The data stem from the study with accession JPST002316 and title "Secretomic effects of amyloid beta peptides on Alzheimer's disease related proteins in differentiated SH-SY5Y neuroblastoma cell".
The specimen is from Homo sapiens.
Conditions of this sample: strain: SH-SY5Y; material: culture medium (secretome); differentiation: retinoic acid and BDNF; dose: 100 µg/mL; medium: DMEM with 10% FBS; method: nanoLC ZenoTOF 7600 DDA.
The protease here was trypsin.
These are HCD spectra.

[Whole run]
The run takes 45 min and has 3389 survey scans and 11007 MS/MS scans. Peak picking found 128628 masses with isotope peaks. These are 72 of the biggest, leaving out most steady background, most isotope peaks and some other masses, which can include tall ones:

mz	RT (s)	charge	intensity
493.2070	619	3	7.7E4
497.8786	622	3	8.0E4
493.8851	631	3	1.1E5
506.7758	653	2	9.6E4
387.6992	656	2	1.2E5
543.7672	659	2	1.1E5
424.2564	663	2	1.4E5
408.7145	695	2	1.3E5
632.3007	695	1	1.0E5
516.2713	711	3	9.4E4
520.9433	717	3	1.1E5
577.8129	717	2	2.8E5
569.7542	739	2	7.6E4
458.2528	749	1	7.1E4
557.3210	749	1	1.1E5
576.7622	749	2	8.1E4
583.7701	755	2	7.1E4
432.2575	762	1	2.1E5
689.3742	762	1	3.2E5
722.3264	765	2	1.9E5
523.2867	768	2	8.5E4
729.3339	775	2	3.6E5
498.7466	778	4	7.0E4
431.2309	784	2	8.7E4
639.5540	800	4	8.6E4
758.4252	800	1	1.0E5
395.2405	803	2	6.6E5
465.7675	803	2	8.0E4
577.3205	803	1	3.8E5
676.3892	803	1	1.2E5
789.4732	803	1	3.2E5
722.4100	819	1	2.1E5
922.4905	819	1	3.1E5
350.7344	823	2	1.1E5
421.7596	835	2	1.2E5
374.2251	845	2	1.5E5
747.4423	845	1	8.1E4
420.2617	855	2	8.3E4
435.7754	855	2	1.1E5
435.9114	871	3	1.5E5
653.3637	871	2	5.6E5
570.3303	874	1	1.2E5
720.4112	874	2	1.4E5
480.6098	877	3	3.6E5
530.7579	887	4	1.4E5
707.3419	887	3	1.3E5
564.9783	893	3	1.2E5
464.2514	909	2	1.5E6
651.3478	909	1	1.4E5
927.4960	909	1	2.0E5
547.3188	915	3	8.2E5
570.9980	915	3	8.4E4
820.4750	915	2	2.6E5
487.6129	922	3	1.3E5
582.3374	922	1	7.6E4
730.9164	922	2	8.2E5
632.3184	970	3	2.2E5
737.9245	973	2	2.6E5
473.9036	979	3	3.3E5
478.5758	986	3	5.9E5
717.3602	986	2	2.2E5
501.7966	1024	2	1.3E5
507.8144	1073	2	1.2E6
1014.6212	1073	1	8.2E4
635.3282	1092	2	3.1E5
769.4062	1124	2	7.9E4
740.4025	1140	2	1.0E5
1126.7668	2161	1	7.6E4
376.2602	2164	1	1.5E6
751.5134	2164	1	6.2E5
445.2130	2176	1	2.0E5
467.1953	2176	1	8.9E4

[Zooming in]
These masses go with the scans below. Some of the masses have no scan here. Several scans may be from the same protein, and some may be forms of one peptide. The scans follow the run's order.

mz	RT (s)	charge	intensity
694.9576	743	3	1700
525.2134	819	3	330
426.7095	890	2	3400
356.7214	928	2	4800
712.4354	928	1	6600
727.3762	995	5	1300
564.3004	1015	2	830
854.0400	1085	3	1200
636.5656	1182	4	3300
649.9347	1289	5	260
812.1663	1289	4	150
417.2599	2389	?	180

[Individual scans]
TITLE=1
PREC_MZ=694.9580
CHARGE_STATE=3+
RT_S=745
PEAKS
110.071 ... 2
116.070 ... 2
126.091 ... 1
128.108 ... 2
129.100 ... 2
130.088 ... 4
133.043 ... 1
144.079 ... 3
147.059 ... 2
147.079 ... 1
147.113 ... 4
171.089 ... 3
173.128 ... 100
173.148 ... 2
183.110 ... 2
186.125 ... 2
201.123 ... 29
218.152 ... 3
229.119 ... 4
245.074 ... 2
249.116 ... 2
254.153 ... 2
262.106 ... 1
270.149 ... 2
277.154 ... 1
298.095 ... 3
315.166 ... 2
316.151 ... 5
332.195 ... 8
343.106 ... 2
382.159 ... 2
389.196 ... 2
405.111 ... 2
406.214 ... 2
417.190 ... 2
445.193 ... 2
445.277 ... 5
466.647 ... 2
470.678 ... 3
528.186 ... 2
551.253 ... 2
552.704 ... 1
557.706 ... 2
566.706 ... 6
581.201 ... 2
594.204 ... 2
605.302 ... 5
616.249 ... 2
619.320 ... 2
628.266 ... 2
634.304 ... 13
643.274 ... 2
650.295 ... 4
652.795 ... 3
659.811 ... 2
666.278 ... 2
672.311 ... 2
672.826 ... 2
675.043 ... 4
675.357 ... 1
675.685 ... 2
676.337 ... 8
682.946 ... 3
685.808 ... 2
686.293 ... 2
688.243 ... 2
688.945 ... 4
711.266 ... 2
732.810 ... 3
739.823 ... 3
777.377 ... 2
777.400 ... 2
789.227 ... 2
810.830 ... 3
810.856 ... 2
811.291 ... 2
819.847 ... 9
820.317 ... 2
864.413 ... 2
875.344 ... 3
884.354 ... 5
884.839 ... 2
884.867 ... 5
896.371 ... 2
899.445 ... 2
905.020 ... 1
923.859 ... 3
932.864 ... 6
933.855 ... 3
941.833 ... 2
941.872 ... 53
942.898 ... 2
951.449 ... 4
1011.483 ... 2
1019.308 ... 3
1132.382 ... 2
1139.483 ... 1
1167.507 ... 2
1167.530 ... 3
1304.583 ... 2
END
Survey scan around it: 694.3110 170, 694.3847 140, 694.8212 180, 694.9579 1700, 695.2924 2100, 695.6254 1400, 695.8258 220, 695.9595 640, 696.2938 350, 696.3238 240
Peptide candidates:
  SLDEC[Propionamide]C[Carbamidomethyl]HSESSTAC[Carbamidomethyl]LNAK, 0.90
Marked peaks:
m/z 147.113: y1
m/z 218.152: y2
m/z 332.195: y3
m/z 445.277: y4
m/z 605.302: y5
m/z 676.337: y6
m/z 777.400: y7
m/z 389.196: y7(2+)
m/z 864.413: y8
m/z 951.449: y9
m/z 1167.530: y11
m/z 1304.583: y12
m/z 652.795: y12(2+)
m/z 732.810: y13(2+)
m/z 819.847: y14(2+)
m/z 884.354: y15(2+)
m/z 941.872: y16(2+)
m/z 201.123: b2
m/z 316.151: b3
m/z 445.193: b4
m/z 1132.382: b9
m/z 566.706: b9(2+)
m/z 130.088: y1-NH3
m/z 315.166: y3-NH3
m/z 810.830: y14-H2O(2+)
m/z 875.344: y15-H2O(2+)
m/z 932.864: y16-H2O(2+)
m/z 183.110: b2-H2O
m/z 557.706: b9-H2O(2+)
m/z 173.128: a2
m/z 688.945: prec-H2O(3+)
m/z 229.119: int(LD)
m/z 245.074: int(DE)
m/z 298.095: int(C[Carbamidomethyl]H)
m/z 110.071: imm H
m/z 133.043: imm C(cam)

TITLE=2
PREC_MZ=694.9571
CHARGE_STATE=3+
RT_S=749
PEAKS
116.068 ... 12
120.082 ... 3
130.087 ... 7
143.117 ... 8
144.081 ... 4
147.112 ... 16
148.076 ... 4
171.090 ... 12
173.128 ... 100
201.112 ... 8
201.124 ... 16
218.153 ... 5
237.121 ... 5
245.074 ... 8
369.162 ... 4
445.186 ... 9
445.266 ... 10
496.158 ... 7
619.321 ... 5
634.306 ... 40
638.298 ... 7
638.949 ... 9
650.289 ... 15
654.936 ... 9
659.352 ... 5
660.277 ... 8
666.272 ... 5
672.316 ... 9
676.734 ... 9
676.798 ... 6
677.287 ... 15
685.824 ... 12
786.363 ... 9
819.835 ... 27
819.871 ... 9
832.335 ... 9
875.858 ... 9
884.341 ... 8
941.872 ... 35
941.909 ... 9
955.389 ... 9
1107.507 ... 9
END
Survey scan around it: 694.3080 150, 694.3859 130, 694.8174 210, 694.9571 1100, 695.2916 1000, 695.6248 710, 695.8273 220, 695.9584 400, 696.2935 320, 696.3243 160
Peptide candidates:
  SLDEC[Carbamidomethyl]C[Carbamidomethyl]HSESSTAC[Propionamide]LNAK, 0.35
  other, 0.65
Marked peaks:
m/z 147.112: y1
m/z 218.153: y2
m/z 619.321: y5
m/z 819.835: y14(2+)
m/z 884.341: y15(2+)
m/z 941.872: y16(2+)
m/z 201.124: b2
m/z 445.186: b4
m/z 130.087: y1-NH3
m/z 875.858: y15-NH3(2+)
m/z 173.128: a2
m/z 245.074: int(DE)

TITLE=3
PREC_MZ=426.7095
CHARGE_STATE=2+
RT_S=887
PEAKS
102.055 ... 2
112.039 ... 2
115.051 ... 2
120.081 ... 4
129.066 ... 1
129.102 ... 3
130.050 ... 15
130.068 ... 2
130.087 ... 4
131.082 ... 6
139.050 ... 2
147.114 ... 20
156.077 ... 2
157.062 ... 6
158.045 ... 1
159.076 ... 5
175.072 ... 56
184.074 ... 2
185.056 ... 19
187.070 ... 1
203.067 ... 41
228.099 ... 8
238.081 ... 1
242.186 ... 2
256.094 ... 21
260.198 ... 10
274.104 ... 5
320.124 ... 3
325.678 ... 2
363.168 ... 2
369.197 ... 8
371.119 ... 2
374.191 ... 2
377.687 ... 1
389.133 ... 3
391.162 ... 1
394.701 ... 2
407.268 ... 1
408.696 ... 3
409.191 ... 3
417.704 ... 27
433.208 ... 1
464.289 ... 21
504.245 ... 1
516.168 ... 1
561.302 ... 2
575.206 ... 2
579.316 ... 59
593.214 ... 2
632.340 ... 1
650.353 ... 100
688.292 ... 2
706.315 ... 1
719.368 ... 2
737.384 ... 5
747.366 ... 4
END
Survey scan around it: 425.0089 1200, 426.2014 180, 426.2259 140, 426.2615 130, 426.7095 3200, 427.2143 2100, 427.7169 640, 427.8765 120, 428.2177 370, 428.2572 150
Peptide candidates:
  DSADGFLK, 0.99
Marked peaks:
m/z 147.114: y1
m/z 260.198: y2
m/z 407.268: y3
m/z 464.289: y4
m/z 579.316: y5
m/z 650.353: y6
m/z 325.678: y6(2+)
m/z 737.384: y7
m/z 369.197: y7(2+)
m/z 203.067: b2
m/z 274.104: b3
m/z 389.133: b4
m/z 706.315: b7
m/z 129.102: y1-H2O
m/z 130.087: y1-NH3
m/z 242.186: y2-H2O
m/z 561.302: y5-H2O
m/z 632.340: y6-H2O
m/z 719.368: y7-H2O
m/z 185.056: b2-H2O
m/z 256.094: b3-H2O
m/z 371.119: b4-H2O
m/z 575.206: b6-H2O
m/z 688.292: b7-H2O
m/z 175.072: a2
m/z 417.704: prec-H2O(2+)
m/z 131.082: int(SA-CO)
m/z 159.076: int(SA)
m/z 320.124: int(DGF)
m/z 391.162: int(ADGF)
m/z 433.208: int(DGFL)
m/z 120.081: imm F

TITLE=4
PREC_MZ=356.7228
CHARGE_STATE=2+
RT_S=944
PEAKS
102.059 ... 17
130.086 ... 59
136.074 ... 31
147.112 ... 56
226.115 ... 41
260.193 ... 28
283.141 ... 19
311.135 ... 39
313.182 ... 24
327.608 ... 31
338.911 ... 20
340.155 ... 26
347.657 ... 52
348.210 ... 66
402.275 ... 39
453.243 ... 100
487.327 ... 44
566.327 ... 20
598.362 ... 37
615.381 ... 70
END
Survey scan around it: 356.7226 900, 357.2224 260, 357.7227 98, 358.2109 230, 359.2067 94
Peptide candidates:
  PQGGILK, 0.99
Marked peaks:
m/z 147.112: y1
m/z 260.193: y2
m/z 487.327: y5
m/z 615.381: y6
m/z 226.115: b2
m/z 283.141: b3
m/z 340.155: b4
m/z 453.243: b5
m/z 566.327: b6
m/z 130.086: y1-NH3
m/z 598.362: y6-NH3
m/z 348.210: prec-NH3(2+)

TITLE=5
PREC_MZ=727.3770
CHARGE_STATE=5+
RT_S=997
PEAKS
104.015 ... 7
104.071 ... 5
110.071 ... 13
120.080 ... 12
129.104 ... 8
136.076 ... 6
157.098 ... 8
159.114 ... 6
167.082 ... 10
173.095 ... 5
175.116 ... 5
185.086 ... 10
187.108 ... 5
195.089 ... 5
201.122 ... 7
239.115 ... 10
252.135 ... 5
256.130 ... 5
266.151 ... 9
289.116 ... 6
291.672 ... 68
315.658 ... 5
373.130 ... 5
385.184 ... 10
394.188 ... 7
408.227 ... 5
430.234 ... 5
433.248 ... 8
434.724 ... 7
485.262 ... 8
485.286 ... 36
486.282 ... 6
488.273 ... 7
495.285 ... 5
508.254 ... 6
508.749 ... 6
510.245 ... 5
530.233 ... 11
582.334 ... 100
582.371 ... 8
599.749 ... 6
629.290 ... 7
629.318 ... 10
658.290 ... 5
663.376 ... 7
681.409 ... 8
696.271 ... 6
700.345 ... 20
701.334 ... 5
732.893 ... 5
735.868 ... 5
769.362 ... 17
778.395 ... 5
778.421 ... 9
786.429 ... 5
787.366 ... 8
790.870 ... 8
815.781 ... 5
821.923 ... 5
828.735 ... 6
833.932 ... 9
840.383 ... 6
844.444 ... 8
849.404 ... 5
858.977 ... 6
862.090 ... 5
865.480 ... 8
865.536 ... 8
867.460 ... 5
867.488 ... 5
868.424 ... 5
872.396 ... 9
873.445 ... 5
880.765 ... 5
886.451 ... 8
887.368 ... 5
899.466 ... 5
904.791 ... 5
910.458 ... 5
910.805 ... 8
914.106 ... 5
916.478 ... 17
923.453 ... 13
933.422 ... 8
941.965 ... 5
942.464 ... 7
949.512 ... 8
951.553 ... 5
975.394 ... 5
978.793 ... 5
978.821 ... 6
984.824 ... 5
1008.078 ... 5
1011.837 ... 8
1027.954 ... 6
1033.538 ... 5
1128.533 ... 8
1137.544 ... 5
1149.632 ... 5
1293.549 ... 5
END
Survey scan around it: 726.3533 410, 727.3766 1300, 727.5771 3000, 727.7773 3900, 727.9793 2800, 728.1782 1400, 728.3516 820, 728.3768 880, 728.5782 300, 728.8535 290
Peptide candidates:
  HTFSGVASVESSSGEAFHVGK[Carbamidomethyl]TPIVGQPSIPGGPVR, 0.15
  HTFSGVASVESSSGEAFH[Carbamidomethyl]VGKTPIVGQPSIPGGPVR, 0.10
  other, 0.75
Marked peaks (top candidate):
m/z 175.116: y1
m/z 485.286: y5
m/z 582.334: y6
m/z 291.672: y6(2+)
m/z 858.977: y17(2+)
m/z 786.429: y23(3+)
m/z 844.444: y25(3+)
m/z 873.445: y26(3+)
m/z 916.478: y27(3+)
m/z 949.512: y28(3+)
m/z 239.115: b2
m/z 530.233: b5
m/z 700.345: b7
m/z 787.366: b8
m/z 394.188: b8(2+)
m/z 886.451: b9
m/z 508.254: b10(2+)
m/z 495.285: y10-H2O(2+)
m/z 769.362: b8-H2O
m/z 385.184: b8-H2O(2+)
m/z 868.424: b9-H2O
m/z 434.724: b9-H2O(2+)
m/z 658.290: b14-H2O(2+)
m/z 129.104: int(GV-CO)
m/z 157.098: int(GV)
m/z 159.114: int(SV-CO)
m/z 187.108: int(SV)
m/z 201.122: int(SI)
m/z 408.227: int(PGGPV)
m/z 110.071: imm H
m/z 120.080: imm F

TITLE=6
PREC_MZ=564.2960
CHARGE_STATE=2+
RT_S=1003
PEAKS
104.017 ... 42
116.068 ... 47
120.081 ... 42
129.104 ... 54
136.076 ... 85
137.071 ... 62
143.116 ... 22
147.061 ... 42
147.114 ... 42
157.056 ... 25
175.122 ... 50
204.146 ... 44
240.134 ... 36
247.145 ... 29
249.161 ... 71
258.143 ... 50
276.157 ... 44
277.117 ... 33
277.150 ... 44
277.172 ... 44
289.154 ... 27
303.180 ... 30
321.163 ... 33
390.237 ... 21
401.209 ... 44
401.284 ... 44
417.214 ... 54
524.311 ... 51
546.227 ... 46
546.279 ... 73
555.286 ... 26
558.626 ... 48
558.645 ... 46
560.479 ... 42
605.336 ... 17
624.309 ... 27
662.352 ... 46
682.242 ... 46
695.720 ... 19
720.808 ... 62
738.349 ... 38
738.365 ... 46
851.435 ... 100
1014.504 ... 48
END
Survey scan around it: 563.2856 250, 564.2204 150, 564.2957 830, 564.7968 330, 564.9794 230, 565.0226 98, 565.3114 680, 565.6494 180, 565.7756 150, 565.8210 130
Peptide candidates:
  LYLNTGYQR, 0.99
Marked peaks:
m/z 175.122: y1
m/z 303.180: y2
m/z 624.309: y5
m/z 738.349: y6
m/z 851.435: y7
m/z 1014.504: y8
m/z 277.150: b2
m/z 390.237: b3
m/z 605.336: b5
m/z 662.352: b6
m/z 417.214: y7-H2O(2+)
m/z 249.161: a2
m/z 555.286: prec-H2O(2+)
m/z 136.076: imm Y

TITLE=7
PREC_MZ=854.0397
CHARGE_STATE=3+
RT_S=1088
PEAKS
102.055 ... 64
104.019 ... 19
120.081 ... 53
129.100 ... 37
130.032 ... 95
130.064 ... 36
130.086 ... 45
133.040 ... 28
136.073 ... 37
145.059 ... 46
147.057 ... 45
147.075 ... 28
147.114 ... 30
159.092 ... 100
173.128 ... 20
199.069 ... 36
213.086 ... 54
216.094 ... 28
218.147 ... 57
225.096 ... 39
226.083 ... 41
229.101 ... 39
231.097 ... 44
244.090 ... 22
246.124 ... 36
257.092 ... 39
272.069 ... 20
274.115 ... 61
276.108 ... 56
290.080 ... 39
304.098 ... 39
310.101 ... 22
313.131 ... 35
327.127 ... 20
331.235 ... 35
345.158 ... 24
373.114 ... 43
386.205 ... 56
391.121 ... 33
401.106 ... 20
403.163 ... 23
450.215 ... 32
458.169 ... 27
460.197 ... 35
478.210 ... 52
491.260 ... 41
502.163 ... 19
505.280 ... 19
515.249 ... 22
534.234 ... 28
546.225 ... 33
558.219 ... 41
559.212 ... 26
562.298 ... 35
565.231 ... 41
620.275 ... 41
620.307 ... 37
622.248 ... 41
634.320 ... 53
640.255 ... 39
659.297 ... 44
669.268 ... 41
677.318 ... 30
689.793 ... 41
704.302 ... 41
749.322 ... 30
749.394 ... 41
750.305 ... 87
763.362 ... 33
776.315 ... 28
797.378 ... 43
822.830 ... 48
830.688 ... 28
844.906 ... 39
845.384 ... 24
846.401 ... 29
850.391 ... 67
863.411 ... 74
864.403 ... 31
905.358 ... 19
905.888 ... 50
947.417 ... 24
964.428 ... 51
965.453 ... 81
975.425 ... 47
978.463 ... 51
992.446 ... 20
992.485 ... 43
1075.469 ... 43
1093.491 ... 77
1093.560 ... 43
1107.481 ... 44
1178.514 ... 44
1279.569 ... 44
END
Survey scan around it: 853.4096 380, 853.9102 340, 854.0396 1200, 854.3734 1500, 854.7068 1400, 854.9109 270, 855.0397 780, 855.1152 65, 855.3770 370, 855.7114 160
Peptide candidates:
  WSGFSGGAIEC[Carbamidomethyl]ETAENTEE[Methyl]C[Carbamidomethyl]IAK, 0.50
  WSGFSGGAIEC[Carbamidomethyl]ETAENTE[Methyl]EC[Carbamidomethyl]IAK, 0.35
  WSGFSGGAIEC[Carbamidomethyl]ETAE[Methyl]NTEEC[Carbamidomethyl]IAK, 0.05
Marked peaks (top candidate):
m/z 147.114: y1
m/z 218.147: y2
m/z 331.235: y3
m/z 491.260: y4
m/z 634.320: y5
m/z 763.362: y6
m/z 864.403: y7
m/z 978.463: y8
m/z 1107.481: y9
m/z 1178.514: y10
m/z 1279.569: y11
m/z 905.888: y15(2+)
m/z 274.115: b2
m/z 478.210: b4
m/z 565.231: b5
m/z 622.248: b6
m/z 750.305: b8
m/z 863.411: b9
m/z 992.446: b10
m/z 129.100: y1-H2O
m/z 130.086: y1-NH3
m/z 846.401: y7-H2O
m/z 776.315: y13-NH3(2+)
m/z 313.131: b3-H2O
m/z 460.197: b4-H2O
m/z 845.384: b9-H2O
m/z 246.124: a2
m/z 345.158: int(C[Carbamidomethyl]IA)
m/z 403.163: int(IEC[Carbamidomethyl])
m/z 102.055: imm E
m/z 120.081: imm F
m/z 159.092: imm W

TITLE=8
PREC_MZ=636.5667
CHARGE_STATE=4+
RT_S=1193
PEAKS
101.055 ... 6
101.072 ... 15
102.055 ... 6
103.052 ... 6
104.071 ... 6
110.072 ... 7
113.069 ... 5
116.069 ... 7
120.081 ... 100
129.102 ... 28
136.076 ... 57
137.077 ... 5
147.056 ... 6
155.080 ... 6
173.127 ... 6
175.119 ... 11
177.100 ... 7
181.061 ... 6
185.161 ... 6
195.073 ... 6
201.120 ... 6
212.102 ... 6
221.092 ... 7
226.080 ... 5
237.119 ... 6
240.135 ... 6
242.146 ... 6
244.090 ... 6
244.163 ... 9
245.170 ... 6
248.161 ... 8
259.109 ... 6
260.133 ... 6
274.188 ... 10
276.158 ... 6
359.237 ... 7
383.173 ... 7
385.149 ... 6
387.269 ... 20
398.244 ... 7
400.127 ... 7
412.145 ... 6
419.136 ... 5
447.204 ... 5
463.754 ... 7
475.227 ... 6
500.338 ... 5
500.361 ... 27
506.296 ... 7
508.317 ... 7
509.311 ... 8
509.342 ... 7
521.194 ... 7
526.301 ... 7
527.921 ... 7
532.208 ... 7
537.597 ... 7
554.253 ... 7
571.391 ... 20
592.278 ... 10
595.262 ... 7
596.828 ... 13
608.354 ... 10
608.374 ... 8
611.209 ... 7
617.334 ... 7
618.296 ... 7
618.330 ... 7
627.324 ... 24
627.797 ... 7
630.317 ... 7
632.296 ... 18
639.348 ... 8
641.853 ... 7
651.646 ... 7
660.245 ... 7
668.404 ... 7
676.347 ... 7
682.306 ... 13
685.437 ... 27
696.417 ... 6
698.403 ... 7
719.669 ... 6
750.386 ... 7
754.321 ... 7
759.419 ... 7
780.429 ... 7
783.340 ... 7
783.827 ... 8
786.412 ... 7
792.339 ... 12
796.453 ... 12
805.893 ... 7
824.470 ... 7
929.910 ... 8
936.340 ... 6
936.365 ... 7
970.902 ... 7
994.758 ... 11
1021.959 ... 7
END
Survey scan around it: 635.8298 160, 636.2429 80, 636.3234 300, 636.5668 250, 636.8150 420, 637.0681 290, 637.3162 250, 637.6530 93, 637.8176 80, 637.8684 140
Peptide candidates: unknown

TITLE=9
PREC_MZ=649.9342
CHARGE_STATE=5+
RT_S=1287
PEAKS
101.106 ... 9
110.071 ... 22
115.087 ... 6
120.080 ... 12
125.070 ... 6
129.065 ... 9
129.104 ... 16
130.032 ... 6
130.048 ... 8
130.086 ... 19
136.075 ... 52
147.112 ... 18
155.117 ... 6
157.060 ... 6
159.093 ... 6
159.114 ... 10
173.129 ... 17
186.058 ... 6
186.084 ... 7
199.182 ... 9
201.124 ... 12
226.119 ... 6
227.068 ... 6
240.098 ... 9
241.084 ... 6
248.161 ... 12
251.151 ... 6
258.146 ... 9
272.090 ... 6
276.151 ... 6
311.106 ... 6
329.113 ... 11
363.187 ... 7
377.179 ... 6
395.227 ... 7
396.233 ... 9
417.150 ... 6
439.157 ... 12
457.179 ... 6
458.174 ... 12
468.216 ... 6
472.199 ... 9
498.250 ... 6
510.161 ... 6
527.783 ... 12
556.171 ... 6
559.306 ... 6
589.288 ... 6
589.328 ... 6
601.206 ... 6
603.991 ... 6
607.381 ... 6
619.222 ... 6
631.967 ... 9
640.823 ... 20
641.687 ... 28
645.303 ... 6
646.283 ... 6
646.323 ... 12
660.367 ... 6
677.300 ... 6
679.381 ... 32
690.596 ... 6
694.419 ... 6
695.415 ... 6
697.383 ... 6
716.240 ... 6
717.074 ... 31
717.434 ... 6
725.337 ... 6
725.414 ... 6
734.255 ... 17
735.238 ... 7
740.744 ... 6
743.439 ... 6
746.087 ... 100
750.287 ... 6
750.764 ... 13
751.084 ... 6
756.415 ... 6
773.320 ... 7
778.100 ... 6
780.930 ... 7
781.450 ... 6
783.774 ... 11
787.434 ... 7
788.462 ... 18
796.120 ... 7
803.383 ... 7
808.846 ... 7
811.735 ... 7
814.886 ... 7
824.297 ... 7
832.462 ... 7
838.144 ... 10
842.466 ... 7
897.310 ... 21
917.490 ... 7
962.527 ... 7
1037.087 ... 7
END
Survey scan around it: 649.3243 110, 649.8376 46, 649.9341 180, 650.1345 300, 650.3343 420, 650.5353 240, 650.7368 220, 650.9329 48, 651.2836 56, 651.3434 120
Peptide candidates:
  MPC[Carbamidomethyl]TEDYLSLILNRLC[Carbamidomethyl]VLHEKTPVSEK, 0.99
Marked peaks:
m/z 147.112: y1
m/z 276.151: y2
m/z 363.187: y3
m/z 559.306: y5
m/z 660.367: y6
m/z 788.462: y7
m/z 917.490: y8
m/z 527.783: y9(2+)
m/z 603.991: y15(3+)
m/z 641.687: y16(3+)
m/z 679.381: y17(3+)
m/z 717.074: y18(3+)
m/z 746.087: y19(3+)
m/z 783.774: y20(3+)
m/z 838.144: y21(3+)
m/z 619.222: b5
m/z 734.255: b6
m/z 897.310: b7
m/z 130.086: y1-NH3
m/z 258.146: y2-H2O
m/z 601.206: b5-H2O
m/z 716.240: b6-H2O
m/z 646.323: prec-H2O(5+)
m/z 173.129: int(LS-CO)
m/z 201.124: int(LS)
m/z 251.151: int(LH)
m/z 101.106: imm K
m/z 110.071: imm H
m/z 136.075: imm Y

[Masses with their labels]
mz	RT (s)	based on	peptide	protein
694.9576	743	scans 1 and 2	SLDEC[Propionamide]C[Carbamidomethyl]HSESSTAC[Carbamidomethyl]LNAK	-
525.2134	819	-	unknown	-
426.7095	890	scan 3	DSADGFLK	-
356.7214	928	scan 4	PQGGILK	CHN2
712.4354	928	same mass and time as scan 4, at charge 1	PQGGILK	CHN2
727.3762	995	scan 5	HTFSGVASVESSSGEAFHVGK[Carbamidomethyl]TPIVGQPSIPGGPVR (only a guess)	-
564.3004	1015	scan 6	LYLNTGYQR	-
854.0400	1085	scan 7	WSGFSGGAIEC[Carbamidomethyl]ETAENTEE[Methyl]C[Carbamidomethyl]IAK (site uncertain)	-
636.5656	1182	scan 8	unknown	-
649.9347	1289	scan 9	MPC[Carbamidomethyl]TEDYLSLILNRLC[Carbamidomethyl]VLHEKTPVSEK	-
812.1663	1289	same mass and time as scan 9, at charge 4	MPC[Carbamidomethyl]TEDYLSLILNRLC[Carbamidomethyl]VLHEKTPVSEK	-
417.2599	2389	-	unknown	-